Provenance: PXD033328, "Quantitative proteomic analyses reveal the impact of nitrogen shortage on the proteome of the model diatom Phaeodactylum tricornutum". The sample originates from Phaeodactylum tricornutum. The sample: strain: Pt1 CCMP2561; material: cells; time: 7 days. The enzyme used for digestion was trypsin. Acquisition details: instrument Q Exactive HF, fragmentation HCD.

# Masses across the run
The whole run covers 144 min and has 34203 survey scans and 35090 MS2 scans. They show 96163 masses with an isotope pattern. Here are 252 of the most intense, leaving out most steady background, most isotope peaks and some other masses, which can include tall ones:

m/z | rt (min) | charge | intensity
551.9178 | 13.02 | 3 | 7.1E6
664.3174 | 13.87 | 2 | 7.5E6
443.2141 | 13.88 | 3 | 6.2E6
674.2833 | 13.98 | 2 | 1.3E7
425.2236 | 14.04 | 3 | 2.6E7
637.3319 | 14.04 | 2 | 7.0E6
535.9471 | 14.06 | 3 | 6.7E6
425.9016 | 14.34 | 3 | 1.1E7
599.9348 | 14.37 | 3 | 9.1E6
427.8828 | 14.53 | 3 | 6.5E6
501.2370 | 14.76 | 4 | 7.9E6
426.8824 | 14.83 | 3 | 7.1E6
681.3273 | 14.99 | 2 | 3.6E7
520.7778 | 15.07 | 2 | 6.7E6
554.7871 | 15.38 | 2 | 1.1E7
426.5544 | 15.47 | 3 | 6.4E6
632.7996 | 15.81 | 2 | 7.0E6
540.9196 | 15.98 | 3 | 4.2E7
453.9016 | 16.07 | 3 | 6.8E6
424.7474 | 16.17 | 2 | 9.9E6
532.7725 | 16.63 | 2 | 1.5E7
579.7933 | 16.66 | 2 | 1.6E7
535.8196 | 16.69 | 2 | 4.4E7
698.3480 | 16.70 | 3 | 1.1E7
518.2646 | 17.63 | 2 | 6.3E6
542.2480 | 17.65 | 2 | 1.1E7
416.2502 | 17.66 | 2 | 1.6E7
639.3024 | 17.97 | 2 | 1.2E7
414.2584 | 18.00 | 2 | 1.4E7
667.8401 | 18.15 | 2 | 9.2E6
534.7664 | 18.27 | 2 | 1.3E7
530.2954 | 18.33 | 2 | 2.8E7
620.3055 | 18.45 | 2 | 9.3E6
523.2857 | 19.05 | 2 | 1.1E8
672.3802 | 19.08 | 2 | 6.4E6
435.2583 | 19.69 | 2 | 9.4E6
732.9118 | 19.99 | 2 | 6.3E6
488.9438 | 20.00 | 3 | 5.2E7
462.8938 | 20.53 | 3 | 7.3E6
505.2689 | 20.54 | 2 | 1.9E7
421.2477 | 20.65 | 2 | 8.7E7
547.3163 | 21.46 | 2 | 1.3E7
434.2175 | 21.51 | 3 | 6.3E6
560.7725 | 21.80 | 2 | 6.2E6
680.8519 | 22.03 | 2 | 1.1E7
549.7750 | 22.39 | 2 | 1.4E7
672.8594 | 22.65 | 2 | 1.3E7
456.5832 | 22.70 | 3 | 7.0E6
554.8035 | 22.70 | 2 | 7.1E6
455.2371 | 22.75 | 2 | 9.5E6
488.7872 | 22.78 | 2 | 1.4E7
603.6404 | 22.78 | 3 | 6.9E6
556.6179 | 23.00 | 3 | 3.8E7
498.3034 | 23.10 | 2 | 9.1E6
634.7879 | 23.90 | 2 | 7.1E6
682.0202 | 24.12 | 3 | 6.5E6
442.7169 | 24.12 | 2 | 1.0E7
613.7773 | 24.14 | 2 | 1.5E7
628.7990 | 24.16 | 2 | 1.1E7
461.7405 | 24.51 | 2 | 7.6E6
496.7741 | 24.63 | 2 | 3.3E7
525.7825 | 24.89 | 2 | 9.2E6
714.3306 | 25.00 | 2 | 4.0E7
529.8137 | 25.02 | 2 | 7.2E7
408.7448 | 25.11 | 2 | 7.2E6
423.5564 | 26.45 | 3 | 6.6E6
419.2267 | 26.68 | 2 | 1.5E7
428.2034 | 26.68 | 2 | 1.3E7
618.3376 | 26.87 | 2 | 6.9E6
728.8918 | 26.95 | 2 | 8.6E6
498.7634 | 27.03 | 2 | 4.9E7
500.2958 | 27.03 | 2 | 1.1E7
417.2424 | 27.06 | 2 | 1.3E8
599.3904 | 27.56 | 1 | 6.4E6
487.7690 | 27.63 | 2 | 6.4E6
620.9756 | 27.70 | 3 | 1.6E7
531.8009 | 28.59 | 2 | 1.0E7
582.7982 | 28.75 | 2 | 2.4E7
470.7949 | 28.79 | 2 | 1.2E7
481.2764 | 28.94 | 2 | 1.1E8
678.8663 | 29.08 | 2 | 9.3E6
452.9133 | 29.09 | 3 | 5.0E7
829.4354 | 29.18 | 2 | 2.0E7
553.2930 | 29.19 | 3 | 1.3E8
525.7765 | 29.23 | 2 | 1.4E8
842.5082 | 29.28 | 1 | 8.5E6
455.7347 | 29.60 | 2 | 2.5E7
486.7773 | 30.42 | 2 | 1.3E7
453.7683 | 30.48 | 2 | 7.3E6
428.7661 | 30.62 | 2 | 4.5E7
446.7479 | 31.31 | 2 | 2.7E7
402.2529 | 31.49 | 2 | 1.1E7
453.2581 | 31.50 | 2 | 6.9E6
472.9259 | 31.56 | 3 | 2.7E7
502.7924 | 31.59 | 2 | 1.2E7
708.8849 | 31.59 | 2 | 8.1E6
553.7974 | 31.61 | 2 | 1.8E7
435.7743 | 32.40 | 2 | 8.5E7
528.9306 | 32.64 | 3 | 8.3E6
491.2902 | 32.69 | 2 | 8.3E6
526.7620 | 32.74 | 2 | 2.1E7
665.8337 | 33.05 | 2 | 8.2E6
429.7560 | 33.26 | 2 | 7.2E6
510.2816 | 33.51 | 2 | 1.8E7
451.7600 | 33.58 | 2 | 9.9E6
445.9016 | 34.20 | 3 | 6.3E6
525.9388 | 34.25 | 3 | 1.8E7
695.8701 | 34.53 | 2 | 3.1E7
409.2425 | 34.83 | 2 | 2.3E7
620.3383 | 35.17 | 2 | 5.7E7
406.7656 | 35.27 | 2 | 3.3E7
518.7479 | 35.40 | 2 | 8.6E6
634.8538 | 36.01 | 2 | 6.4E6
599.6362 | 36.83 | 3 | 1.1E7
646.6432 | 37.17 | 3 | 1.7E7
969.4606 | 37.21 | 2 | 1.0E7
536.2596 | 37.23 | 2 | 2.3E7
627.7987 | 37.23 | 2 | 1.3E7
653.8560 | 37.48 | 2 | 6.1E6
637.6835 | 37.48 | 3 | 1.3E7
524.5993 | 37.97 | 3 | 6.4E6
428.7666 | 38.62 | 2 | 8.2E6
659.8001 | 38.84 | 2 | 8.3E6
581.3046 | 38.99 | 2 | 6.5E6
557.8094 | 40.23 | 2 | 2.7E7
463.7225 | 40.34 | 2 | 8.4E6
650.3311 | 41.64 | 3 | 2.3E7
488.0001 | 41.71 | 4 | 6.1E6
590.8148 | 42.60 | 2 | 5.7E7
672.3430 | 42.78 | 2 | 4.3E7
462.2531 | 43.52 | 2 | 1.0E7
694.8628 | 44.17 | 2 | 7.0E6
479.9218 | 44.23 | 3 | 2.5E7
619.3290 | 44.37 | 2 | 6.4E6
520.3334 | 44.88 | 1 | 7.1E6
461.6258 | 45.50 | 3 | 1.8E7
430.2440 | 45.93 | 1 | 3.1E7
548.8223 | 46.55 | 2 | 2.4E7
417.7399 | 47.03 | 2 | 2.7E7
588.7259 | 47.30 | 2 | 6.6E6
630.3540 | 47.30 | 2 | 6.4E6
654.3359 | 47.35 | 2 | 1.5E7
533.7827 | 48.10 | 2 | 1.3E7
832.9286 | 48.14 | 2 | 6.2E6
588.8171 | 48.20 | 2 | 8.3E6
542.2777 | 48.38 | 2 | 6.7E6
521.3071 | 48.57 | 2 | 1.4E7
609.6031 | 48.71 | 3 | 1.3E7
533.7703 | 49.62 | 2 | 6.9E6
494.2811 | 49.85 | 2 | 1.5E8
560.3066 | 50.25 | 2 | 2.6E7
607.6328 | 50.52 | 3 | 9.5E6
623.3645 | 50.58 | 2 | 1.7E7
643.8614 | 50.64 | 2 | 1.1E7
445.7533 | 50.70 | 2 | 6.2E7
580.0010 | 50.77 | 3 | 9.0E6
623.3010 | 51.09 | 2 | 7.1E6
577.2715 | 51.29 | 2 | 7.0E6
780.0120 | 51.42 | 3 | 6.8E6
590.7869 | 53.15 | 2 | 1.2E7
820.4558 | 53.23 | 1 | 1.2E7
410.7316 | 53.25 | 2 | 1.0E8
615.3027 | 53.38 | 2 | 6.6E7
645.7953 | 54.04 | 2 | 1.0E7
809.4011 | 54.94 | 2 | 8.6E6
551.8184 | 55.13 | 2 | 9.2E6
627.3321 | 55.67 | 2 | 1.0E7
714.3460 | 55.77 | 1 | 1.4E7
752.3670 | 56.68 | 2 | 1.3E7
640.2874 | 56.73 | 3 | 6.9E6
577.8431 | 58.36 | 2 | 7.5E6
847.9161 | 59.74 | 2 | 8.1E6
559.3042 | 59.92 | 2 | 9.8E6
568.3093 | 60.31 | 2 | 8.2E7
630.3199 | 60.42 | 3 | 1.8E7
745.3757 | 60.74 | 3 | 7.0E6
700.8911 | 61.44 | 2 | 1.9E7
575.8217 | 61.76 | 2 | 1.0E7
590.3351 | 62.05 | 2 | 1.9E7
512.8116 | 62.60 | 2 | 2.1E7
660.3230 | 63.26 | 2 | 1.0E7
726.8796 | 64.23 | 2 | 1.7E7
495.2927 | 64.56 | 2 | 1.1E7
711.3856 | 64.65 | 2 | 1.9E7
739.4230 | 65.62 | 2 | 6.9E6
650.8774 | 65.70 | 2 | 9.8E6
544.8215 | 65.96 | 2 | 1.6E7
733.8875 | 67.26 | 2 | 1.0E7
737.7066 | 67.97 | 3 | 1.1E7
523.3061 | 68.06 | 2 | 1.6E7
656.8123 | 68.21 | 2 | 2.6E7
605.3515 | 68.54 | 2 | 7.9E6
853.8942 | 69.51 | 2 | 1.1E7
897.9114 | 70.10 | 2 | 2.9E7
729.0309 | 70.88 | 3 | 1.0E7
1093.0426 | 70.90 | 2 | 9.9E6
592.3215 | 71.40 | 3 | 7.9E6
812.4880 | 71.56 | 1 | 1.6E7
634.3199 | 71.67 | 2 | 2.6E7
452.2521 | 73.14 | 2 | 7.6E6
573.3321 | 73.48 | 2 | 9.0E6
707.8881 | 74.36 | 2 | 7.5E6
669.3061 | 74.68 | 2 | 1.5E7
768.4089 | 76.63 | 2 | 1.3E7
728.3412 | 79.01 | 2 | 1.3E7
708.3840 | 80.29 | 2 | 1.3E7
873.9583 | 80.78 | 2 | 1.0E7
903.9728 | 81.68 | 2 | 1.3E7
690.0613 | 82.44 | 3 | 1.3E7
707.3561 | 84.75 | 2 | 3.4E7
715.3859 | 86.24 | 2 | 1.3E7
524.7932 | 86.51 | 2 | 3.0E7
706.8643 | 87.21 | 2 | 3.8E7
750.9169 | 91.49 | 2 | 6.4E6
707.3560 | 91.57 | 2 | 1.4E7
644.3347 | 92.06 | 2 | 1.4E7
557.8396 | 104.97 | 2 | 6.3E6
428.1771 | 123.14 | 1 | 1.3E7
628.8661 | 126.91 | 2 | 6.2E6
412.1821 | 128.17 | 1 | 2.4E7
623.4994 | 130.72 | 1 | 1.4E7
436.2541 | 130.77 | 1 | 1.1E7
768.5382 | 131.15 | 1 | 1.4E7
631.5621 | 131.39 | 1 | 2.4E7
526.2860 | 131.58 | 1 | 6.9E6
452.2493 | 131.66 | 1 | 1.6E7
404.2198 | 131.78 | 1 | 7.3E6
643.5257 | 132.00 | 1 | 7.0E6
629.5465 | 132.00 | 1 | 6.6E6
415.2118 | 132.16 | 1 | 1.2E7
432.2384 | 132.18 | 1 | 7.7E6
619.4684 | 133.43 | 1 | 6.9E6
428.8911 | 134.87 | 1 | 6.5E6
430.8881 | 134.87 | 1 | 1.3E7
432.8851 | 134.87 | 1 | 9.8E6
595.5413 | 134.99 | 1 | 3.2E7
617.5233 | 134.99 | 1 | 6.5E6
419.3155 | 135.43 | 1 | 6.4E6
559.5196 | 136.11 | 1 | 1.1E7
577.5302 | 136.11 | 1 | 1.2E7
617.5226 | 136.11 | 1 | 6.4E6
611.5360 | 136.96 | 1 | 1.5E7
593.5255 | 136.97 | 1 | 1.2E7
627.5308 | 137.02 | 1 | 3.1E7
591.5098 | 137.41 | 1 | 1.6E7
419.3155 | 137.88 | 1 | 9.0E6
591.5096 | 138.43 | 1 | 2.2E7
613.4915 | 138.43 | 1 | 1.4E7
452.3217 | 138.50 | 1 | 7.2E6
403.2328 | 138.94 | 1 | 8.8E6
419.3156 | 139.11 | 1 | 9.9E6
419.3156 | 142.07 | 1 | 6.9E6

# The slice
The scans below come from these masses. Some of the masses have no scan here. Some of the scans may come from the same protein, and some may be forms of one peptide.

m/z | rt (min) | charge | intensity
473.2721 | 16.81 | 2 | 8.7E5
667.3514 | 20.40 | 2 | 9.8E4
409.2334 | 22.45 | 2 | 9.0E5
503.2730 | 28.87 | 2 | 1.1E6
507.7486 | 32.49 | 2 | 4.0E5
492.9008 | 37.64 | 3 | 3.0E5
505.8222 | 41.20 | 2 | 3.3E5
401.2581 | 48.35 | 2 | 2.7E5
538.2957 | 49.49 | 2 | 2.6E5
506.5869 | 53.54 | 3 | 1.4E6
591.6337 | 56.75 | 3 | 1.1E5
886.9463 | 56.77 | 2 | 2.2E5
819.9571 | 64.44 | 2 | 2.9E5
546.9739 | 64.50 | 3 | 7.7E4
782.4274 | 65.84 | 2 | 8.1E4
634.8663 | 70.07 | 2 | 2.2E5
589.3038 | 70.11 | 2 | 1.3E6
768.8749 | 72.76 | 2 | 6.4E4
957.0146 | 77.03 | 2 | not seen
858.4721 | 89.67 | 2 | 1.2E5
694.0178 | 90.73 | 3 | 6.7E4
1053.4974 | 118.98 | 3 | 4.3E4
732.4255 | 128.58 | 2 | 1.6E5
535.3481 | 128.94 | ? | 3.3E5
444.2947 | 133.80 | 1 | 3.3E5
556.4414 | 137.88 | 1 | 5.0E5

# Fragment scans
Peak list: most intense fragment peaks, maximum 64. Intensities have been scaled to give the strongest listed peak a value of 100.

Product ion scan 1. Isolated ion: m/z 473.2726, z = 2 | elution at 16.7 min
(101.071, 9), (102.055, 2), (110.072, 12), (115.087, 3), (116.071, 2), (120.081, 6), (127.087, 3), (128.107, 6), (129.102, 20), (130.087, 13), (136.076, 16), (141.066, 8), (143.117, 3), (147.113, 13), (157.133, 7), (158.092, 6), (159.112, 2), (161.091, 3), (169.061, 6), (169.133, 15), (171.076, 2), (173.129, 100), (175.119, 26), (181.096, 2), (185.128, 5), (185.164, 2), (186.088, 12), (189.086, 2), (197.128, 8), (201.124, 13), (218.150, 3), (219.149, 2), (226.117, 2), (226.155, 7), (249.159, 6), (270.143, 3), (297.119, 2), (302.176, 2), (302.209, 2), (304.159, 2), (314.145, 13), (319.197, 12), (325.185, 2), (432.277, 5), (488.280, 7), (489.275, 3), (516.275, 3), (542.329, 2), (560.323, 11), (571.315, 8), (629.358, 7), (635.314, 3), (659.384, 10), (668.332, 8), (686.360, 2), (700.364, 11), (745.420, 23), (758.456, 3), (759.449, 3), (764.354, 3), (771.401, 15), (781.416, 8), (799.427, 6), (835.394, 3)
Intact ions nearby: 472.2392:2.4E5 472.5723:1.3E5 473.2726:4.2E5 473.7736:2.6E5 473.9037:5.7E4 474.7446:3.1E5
Candidate peptides:
#1 SIGQQITAK - almost certain
Source protein: Lipoprotein, type 6 (PHATRDRAFT_54971, B7G935)
Peak assignments: a2 at 173.129, y7 at 745.420, y1-H2O at 129.102, y1 at 147.113, int. GQQ at 314.145, b2 at 201.124, y1-NH3 at 130.087, y3 at 319.197, imm(Q) at 101.071, b8-H2O at 781.416, b8 at 799.427, y4 at 432.277, y2 at 218.150, y3-NH3 at 302.176, y5-H2O at 542.329

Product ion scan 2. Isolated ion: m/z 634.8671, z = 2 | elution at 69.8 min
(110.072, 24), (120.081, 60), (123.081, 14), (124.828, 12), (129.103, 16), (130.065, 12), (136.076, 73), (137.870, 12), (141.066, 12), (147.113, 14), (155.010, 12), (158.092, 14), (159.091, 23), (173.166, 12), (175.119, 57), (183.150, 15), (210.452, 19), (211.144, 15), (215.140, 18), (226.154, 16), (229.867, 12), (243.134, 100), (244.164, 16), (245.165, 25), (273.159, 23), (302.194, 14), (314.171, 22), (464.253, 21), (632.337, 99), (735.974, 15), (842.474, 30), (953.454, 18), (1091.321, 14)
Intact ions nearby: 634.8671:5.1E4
Candidate peptides:
#1 LEALPLPAYGPK - almost certain
Source protein: Insulysin (PHATRDRAFT_18335, B7FT30)
Peak assignments: b2 at 243.134, y6 at 632.337, imm(Y) at 136.076, y8 at 842.474, b3 at 314.171, y4 at 464.253, a2 at 215.140, y2-H2O at 226.154, y1-H2O at 129.103, y2 at 244.164, int. LP at 211.144, int. LP-CO at 183.150, y1 at 147.113

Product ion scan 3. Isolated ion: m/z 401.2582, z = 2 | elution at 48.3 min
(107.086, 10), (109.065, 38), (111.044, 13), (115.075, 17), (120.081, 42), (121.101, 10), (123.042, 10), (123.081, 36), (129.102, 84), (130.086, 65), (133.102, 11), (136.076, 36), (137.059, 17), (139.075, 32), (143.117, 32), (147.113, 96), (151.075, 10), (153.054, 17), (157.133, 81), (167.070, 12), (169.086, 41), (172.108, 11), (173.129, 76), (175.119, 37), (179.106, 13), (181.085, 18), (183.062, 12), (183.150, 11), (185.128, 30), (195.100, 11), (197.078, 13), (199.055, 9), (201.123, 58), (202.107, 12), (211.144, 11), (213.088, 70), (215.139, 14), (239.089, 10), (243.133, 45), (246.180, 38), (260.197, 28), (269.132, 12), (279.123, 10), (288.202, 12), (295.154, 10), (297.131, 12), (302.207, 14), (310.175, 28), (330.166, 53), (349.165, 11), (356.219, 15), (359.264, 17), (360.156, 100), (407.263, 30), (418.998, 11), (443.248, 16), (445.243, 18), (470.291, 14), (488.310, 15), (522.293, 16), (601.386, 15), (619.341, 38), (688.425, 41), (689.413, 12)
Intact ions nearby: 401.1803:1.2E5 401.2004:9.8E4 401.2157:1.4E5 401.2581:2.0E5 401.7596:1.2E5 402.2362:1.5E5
Candidate peptides:
#1 LSIEIVK - almost certain
Source protein: Insulysin (PHATRDRAFT_18335, B7FT30)
Peak assignments: y1 at 147.113, y1-H2O at 129.102, a2 at 173.129, y1-NH3 at 130.086, b2 at 201.123, int. SIE at 330.166, y6 at 688.425, y2 at 246.180, y3 at 359.264, b4 at 443.248, y4 at 488.310, int. IEI at 356.219, y5 at 601.386, y4-H2O at 470.291

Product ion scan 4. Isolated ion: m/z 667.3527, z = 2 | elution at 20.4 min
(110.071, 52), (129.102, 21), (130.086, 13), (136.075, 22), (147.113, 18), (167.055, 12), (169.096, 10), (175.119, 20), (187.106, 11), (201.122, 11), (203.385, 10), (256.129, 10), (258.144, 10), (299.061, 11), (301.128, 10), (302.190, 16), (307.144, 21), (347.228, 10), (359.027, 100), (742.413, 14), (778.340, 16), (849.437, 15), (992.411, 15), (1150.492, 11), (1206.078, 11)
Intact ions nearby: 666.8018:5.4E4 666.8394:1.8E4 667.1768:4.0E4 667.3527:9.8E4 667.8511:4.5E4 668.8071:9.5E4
Candidate peptides:
#1 LSGNLGTTNEVTK - highly likely
Source protein: NADP-dependent oxidoreductase domain-containing protein (PHATRDRAFT_46990, B7G225)
Peak assignments: y1-H2O at 129.102, y1 at 147.113, y8 at 849.437, y1-NH3 at 130.086, b2 at 201.122, b3 at 258.144, y3 at 347.228

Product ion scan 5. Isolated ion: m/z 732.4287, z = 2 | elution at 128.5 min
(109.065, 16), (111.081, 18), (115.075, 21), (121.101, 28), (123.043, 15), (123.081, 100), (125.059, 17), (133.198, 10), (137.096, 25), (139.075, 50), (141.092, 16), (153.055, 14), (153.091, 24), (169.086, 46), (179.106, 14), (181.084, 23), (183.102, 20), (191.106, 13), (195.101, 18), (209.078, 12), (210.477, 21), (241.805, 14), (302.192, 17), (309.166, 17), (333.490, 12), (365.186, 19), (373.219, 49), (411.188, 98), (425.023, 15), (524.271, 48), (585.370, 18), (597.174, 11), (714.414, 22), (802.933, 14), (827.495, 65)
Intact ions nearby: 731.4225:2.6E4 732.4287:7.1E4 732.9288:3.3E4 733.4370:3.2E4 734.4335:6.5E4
Candidate peptides:
#1 (pyro)-QLADLIIEVLPTR - almost certain
Source protein: Phosphoribulokinase (Prk, B5Y5F0)
Peak assignments: b4 at 411.188, y7 at 827.495, y3 at 373.219, b5 at 524.271, y6 at 714.414, y5 at 585.370

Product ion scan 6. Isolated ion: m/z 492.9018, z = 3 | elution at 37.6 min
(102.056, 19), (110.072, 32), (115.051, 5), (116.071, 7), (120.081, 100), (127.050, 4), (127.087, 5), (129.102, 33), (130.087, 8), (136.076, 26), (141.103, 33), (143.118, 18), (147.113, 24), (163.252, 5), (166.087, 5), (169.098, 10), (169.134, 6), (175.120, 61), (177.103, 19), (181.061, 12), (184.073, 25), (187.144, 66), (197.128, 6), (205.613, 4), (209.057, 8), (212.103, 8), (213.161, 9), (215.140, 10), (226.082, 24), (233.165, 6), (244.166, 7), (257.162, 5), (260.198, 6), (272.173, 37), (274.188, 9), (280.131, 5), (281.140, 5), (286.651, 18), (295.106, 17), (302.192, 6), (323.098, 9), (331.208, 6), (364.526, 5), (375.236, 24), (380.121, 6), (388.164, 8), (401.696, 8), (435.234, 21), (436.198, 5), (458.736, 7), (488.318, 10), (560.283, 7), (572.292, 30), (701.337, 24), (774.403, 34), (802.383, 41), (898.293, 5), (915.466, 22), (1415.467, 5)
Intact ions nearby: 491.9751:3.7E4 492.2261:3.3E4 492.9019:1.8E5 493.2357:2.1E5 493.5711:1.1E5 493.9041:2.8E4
Candidate peptides:
#1 ENGGGFLTEHYPR - almost certain
Source protein: Formidase (PHATRDRAFT_54476, B7FYS6)
Peak assignments: imm(F) at 120.081, int. LT-CO at 187.144, y1 at 175.120, y6 at 802.383, y2 at 272.173, imm(H) at 110.072, y4 at 572.292, imm(Y) at 136.076, b2-H2O at 226.082, y5 at 701.337, y7 at 915.466, y3 at 435.234, a1 at 102.056, y4 2+ at 286.651, int. LT at 215.140, y6 2+ at 401.696, y9 2+ at 560.283, int. LT-H2O at 197.128, int. GG at 115.051

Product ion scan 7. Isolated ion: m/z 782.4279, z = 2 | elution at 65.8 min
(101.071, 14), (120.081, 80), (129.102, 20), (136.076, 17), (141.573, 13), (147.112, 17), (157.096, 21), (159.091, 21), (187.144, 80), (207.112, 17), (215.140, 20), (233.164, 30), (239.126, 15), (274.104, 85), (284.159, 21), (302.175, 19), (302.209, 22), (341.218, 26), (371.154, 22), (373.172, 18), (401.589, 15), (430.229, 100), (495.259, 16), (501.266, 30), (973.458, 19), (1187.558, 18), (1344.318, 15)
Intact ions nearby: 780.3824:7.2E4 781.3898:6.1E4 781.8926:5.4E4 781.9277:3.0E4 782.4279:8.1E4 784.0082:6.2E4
Candidate peptides:
#1 TLSFIVQSSVAPADK via the M+1 peak - highly likely
Source protein: Insulysin (PHATRDRAFT_18335, B7FT30)
Peak assignments: y4 at 430.229, imm(F) at 120.081, a2 at 187.144, y5 at 501.266, int. IVQ at 341.218, b3-H2O at 284.159, b2 at 215.140, y1-H2O at 129.102, b3 at 302.175, y1 at 147.112, imm(Q) at 101.071

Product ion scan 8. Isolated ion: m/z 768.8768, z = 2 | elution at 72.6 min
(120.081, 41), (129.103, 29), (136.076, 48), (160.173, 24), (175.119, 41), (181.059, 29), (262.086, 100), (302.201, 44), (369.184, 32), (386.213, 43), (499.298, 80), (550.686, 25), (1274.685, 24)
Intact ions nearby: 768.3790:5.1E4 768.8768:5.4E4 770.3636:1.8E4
Candidate peptides:
#1 NM(ox)VTEAFLDIPNR via the M+1 peak - about even
Source protein: Insulysin (PHATRDRAFT_18335, B7FT30), if the peptide is right
Peak assignments: b2 at 262.086, y4 at 499.298, y3 at 386.213, y1 at 175.119, imm(F) at 120.081, y3-NH3 at 369.184, y11 at 1274.685

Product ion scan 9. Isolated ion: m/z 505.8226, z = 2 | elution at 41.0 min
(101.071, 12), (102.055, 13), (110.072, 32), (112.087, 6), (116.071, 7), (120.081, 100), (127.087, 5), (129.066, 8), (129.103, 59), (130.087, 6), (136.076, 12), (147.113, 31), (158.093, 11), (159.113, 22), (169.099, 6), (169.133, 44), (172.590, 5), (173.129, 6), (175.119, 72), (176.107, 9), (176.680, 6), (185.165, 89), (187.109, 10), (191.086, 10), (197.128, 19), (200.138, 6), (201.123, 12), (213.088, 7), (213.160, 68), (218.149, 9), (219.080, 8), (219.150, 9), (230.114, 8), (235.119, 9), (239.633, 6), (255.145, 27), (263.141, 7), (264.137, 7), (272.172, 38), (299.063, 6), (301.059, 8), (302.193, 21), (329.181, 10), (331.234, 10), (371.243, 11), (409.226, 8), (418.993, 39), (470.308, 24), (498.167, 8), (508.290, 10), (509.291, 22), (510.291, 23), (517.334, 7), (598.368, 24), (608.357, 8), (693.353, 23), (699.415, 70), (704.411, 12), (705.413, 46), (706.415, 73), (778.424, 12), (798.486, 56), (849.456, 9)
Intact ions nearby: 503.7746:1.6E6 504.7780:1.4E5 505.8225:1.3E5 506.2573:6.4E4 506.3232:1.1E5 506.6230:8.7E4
Candidate peptides:
#1 VLVTQVVPR - almost certain
Source protein: Insulysin (PHATRDRAFT_18335, B7FT30)
Peak assignments: a2 at 185.165, y1 at 175.119, y6 at 699.415, b2 at 213.160, y7 at 798.486, y2 at 272.172, y2-NH3 at 255.145, y4 at 470.308, y5 at 598.368, imm(Q) at 101.071, y1-NH3 at 158.093, y3 at 371.243, int. VTQ at 329.181, imm(R-NH3) at 112.087

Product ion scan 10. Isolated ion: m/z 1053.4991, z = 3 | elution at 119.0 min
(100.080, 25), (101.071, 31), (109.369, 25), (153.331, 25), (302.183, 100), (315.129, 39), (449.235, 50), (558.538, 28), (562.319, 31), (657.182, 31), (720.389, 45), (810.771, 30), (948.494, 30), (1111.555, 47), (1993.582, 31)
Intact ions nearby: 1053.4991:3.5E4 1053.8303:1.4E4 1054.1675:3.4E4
Candidate peptides:
#1 DAQVLEM(ox)DGNFDNIQELVYVESALSNTK - about even
Source protein: Phosphoribulokinase (Prk, B5Y5F0), if the peptide is right
Peak assignments: y4 at 449.235, y10 at 1111.555, y7 at 720.389, b3 at 315.129, y5 at 562.319, imm(Q) at 101.071, y9 at 948.494

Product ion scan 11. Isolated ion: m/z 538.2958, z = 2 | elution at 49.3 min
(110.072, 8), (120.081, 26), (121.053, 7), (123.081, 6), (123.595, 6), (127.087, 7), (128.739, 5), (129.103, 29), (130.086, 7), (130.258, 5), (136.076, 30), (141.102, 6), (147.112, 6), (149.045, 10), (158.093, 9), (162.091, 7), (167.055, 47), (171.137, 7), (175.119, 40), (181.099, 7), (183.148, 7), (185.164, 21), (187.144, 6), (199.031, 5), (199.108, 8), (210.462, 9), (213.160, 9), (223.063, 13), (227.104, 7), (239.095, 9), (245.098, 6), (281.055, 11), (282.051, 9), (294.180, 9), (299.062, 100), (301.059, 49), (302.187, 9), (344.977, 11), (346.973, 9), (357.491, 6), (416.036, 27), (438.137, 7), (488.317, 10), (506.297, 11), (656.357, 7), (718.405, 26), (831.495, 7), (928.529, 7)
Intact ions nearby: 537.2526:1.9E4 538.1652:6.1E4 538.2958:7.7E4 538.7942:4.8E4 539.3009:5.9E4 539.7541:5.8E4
Candidate peptides:
#1 M(ox)PLTELSLR - almost certain
Source protein: NADP-dependent oxidoreductase domain-containing protein (PHATRDRAFT_46990, B7G225)
Peak assignments: y1 at 175.119, y6 at 718.405, prec-CH4SO 2+ at 506.297, y4 at 488.317, y1-NH3 at 158.093, b3-CH4SO at 294.180, y7 at 831.495, y8 at 928.529, b2 at 245.098

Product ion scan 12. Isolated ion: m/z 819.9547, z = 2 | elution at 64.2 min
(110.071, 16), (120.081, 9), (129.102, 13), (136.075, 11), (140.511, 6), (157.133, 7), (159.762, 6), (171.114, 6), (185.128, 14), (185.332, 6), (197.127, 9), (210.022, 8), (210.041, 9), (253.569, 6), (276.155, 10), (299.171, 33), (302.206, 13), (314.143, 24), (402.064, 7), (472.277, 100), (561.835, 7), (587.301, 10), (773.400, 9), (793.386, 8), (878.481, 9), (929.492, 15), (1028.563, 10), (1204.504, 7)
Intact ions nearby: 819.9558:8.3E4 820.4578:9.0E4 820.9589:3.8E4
Candidate peptides:
#1 ALNAQIVGVSVDPVEK - almost certain
Source protein: thioredoxin-dependent peroxiredoxin (PTTT1_LOCUS13600, A0A8J9SIE3)
Peak assignments: y4 at 472.277, b3 at 299.171, int. NAQ at 314.143, y9 at 929.492, b2 at 185.128, y1-H2O at 129.102, y5 at 587.301, y10 at 1028.563, y2 at 276.155, y7 at 773.400, int. PV at 197.127, a2 at 157.133

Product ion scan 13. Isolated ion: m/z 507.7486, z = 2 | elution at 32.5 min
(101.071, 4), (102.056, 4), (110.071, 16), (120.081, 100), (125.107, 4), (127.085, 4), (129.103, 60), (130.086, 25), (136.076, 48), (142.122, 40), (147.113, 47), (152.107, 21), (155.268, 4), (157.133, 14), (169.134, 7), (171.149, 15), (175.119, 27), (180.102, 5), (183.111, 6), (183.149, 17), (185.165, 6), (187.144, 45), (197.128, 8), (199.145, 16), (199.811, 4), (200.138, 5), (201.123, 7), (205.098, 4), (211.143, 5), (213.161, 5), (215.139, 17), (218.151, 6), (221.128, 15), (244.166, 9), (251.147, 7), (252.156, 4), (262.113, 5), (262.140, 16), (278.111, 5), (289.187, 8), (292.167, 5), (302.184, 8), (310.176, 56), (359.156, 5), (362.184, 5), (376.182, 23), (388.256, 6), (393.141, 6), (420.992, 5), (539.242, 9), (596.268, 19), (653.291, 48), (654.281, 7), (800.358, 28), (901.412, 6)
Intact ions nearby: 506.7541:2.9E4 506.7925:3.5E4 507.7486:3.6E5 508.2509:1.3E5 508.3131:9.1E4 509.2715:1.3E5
Candidate peptides:
#1 LTFGGYNDK - almost certain
Source protein: Insulysin (PHATRDRAFT_18335, B7FT30)
Peak assignments: imm(F) at 120.081, y1-H2O at 129.103, y6 at 653.291, imm(Y) at 136.076, y1 at 147.113, a2 at 187.144, y7 at 800.358, y1-NH3 at 130.086, y3 at 376.182, y5 at 596.268, b2 at 215.139, y2 at 262.140, y4 at 539.242, b2-H2O at 197.128, y8 at 901.412, int. YND at 393.141, y3-NH3 at 359.156, int. FG at 205.098

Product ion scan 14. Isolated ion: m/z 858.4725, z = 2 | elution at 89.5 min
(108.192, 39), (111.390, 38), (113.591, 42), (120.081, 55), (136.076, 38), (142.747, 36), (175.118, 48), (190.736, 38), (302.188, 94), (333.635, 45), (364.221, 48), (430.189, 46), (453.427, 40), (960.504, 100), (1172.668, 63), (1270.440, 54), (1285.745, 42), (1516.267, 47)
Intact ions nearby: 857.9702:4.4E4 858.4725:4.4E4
Candidate peptides:
#1 LGGSDILVSELGLGTQR via the M+1 peak - highly likely
Source protein: NADP-dependent oxidoreductase domain-containing protein (PHATRDRAFT_46990, B7G225)
Peak assignments: y9 at 960.504, y11 at 1172.668, y1 at 175.118, b5 at 430.189, y12 at 1285.745

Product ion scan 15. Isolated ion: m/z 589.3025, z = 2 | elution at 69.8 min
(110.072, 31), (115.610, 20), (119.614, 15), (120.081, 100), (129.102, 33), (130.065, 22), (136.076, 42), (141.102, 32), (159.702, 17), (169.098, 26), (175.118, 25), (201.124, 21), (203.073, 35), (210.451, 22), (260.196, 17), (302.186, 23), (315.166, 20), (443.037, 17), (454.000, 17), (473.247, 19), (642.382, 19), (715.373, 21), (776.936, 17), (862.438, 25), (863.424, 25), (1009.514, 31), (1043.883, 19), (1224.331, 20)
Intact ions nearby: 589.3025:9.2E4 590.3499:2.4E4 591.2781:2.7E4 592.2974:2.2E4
Candidate peptides:
#1 APFFELPNSR - almost certain
Source protein: thioredoxin-dependent peroxiredoxin (PTTT1_LOCUS13600, A0A8J9SIE3)
Peak assignments: imm(F) at 120.081, a2 at 141.102, y8 at 1009.514, b2 at 169.098, y7 at 862.438, y1 at 175.118, y6 at 715.373, y4 at 473.247

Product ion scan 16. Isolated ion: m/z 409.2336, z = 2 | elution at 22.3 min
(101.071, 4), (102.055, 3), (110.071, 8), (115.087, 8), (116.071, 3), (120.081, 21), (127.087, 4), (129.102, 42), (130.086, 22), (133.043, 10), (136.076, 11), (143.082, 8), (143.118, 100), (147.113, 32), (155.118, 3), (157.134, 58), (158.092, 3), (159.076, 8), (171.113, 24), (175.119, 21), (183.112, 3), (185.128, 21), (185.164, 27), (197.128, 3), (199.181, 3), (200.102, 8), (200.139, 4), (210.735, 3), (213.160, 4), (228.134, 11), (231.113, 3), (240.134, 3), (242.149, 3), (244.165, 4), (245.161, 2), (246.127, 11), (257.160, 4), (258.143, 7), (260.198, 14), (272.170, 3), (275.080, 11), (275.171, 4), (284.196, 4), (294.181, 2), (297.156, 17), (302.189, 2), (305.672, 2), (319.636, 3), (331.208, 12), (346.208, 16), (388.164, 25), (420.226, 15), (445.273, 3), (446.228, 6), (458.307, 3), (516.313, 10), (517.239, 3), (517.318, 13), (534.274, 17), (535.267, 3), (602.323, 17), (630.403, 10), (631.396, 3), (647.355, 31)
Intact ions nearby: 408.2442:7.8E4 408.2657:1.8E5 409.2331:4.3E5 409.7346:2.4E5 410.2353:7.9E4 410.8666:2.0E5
Candidate peptides:
#1 AVLNC(cam)IK - highly likely
Source protein: Formidase (PHATRDRAFT_54476, B7FYS6)
Peak assignments: a2 at 143.118, y1-H2O at 129.102, y1 at 147.113, y5 at 647.355, int. LNC(cam) at 388.164, b2 at 171.113, y1-NH3 at 130.086, y4 at 534.274, y3 at 420.226, y2 at 260.198, imm(C(cam)) at 133.043, b3 at 284.196, y4-NH3 at 517.239

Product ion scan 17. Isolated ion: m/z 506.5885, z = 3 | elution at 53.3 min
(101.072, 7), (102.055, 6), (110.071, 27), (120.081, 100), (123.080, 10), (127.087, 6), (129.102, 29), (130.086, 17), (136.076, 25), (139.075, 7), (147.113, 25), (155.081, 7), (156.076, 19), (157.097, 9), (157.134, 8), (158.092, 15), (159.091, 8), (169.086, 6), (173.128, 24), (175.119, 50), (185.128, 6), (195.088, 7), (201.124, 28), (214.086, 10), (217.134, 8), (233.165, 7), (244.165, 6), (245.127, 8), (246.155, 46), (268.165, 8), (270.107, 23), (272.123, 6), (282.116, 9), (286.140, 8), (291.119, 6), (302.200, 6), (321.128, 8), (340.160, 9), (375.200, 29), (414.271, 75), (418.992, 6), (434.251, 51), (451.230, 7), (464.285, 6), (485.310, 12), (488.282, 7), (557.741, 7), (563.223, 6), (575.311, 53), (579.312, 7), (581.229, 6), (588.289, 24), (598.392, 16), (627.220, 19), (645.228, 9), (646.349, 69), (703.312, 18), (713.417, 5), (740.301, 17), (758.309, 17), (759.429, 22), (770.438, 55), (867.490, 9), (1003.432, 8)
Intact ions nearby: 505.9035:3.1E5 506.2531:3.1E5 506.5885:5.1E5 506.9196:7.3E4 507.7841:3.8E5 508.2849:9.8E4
Candidate peptides:
#1 GHSM(ox)ESILASIEAR via the M+1 peak - almost certain
Source protein: Phosphoribulokinase (Prk, B5Y5F0)
Peak assignments: y6 at 646.349, y5 at 575.311, y1 at 175.119, y2 at 246.155, y3 at 375.200, imm(H) at 110.071, y7 at 759.429, b6-H2O at 627.220, b7 at 758.309, b7-H2O at 740.301, y1-NH3 at 158.092, b6 at 645.228, b3 at 282.116, y4 at 488.282, b2 at 195.088, imm(E) at 102.055, b6-CH4SO at 581.229

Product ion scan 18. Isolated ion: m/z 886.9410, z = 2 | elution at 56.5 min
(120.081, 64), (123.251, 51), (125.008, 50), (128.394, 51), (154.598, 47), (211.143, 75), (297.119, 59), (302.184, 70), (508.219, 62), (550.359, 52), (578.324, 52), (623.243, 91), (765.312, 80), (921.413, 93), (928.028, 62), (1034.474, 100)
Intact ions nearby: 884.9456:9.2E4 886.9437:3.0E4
Candidate peptides:
#1 EGQTPIIIGVAADSGC(cam)GK - highly likely
Source protein: Phosphoribulokinase (Prk, B5Y5F0)
Peak assignments: y11 at 1034.474, y10 at 921.413, y6 at 623.243, y8 at 765.312, int. PI at 211.143, y5 at 508.219, b3-H2O at 297.119

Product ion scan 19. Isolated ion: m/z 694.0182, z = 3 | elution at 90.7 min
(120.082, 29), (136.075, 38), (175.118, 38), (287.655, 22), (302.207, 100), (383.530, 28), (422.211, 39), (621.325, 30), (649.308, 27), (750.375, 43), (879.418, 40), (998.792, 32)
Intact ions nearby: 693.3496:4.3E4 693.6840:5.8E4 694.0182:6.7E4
Candidate peptides:
#1 WHPDIPPVASVEEGEIFR via the M+2 peak - highly likely
Source protein: Formidase (PHATRDRAFT_54476, B7FYS6)
Peak assignments: y6 at 750.375, y7 at 879.418, b7 2+ at 422.211, y1 at 175.118, imm(F) at 120.082, b5 at 649.308

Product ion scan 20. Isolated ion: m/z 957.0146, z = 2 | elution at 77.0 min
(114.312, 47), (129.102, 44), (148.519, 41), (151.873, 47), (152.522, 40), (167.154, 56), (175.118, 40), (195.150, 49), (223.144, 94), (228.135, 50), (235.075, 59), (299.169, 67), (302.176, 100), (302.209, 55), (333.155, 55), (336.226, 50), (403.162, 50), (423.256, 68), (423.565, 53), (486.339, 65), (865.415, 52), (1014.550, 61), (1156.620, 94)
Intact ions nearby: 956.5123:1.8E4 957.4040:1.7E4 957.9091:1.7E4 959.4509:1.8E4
Candidate peptides: no confident match

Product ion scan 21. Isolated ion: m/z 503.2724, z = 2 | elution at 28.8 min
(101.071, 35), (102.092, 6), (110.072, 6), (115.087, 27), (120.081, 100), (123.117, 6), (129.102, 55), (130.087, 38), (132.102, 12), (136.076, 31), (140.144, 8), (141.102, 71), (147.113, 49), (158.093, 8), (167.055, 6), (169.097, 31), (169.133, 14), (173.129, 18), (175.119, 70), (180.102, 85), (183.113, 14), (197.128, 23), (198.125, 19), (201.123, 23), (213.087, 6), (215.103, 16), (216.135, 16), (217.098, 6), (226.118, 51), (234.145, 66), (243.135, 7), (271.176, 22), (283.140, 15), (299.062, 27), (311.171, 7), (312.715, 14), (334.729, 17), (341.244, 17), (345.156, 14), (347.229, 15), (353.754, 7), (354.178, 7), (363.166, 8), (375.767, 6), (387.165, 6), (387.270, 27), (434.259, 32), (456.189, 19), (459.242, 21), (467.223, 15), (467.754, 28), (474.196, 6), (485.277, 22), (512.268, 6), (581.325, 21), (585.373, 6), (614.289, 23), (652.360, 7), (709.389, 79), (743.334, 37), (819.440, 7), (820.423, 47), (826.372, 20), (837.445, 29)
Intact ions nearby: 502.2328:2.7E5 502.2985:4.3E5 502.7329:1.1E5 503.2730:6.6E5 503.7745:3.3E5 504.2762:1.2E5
Candidate peptides:
#1 APQGAFSLSK - almost certain
Source protein: Lipoprotein, type 6 (PHATRDRAFT_54971, B7G935)
Peak assignments: imm(F) at 120.081, y7 at 709.389, a2 at 141.102, y2 at 234.145, y1-H2O at 129.102, int. PQ at 226.118, y1 at 147.113, y8-NH3 at 820.423, y1-NH3 at 130.087, imm(Q) at 101.071, y4 at 434.259, b2 at 169.097, y8 at 837.445, y9 2+ at 467.754, int. SL at 201.123, y5 at 581.325, y9-NH3 2+ at 459.242, int. PQ-CO at 198.125, int. SL-CO at 173.129, y2-H2O at 216.135, y3 at 347.229, int. PQG at 283.140, int. SL-H2O at 183.113, int. GAFS at 363.166, b4 at 354.178, y6 at 652.360, y8-H2O at 819.440

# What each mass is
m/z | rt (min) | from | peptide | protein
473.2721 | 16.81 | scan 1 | SIGQQITAK | Lipoprotein, type 6 (B7G935)
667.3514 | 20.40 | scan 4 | LSGNLGTTNEVTK | NADP-dependent oxidoreductase domain-containing protein (B7G225)
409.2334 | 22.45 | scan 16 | AVLNC(cam)IK | Formidase (B7FYS6)
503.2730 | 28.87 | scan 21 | APQGAFSLSK | Lipoprotein, type 6 (B7G935)
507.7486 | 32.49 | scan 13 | LTFGGYNDK | Insulysin (B7FT30)
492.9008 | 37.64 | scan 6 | ENGGGFLTEHYPR | Formidase (B7FYS6)
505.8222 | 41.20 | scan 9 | VLVTQVVPR | Insulysin (B7FT30)
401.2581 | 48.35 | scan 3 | LSIEIVK | Insulysin (B7FT30)
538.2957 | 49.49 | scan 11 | M(ox)PLTELSLR | NADP-dependent oxidoreductase domain-containing protein (B7G225)
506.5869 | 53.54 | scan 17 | GHSM(ox)ESILASIEAR via the M+1 peak | Prk
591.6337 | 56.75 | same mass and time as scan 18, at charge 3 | EGQTPIIIGVAADSGC(cam)GK | Prk
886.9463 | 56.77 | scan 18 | EGQTPIIIGVAADSGC(cam)GK | Prk
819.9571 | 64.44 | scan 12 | ALNAQIVGVSVDPVEK | thioredoxin-dependent peroxiredoxin (A0A8J9SIE3)
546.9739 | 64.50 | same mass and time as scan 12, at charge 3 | ALNAQIVGVSVDPVEK | thioredoxin-dependent peroxiredoxin (A0A8J9SIE3)
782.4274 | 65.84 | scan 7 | TLSFIVQSSVAPADK via the M+1 peak | Insulysin (B7FT30)
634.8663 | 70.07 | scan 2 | LEALPLPAYGPK | Insulysin (B7FT30)
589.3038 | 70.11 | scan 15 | APFFELPNSR | thioredoxin-dependent peroxiredoxin (A0A8J9SIE3)
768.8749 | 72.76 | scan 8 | NM(ox)VTEAFLDIPNR via the M+1 peak (only a guess) | Insulysin (B7FT30), if the peptide is right
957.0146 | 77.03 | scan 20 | no label | -
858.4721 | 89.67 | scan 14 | LGGSDILVSELGLGTQR via the M+1 peak | NADP-dependent oxidoreductase domain-containing protein (B7G225)
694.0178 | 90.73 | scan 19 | WHPDIPPVASVEEGEIFR via the M+2 peak | Formidase (B7FYS6)
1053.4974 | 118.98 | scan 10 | DAQVLEM(ox)DGNFDNIQELVYVESALSNTK (uncertain) | Prk, if the peptide is right
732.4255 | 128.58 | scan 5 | (pyro)-QLADLIIEVLPTR | Prk
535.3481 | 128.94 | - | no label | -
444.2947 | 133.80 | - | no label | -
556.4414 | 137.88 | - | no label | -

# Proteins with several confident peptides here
- Scans 1 and 21: 2 peptides of Lipoprotein, type 6 (PHATRDRAFT_54971, B7G935). These scans cover residues 208-216 and 487-496 of its 526 residues.
- Scans 2, 3, 7, 9 and 13: 5 peptides of Insulysin (PHATRDRAFT_18335, B7FT30). These scans cover residues 610-618, 751-762, 836-857 and 944-952 of its 995 residues. Scan 8 may belong here too.
- Scans 4, 11 and 14: 3 peptides of NADP-dependent oxidoreductase domain-containing protein (PHATRDRAFT_46990, B7G225). These scans cover residues 56-68, 78-94 and 388-396 of its 470 residues.
- Scans 5, 17 and 18: 3 peptides of Phosphoribulokinase (Prk, B5Y5F0). These scans cover residues 42-59, 211-224 and 237-249 of its 396 residues. Scan 10 may belong here too.
- Scans 6, 16 and 19: 3 peptides of Formidase (PHATRDRAFT_54476, B7FYS6). These scans cover residues 25-42, 112-124 and 357-363 of its 451 residues.
- Scans 12 and 15: 2 peptides of thioredoxin-dependent peroxiredoxin (PTTT1_LOCUS13600, A0A8J9SIE3). These scans cover residues 61-70 and 116-131 of its 213 residues.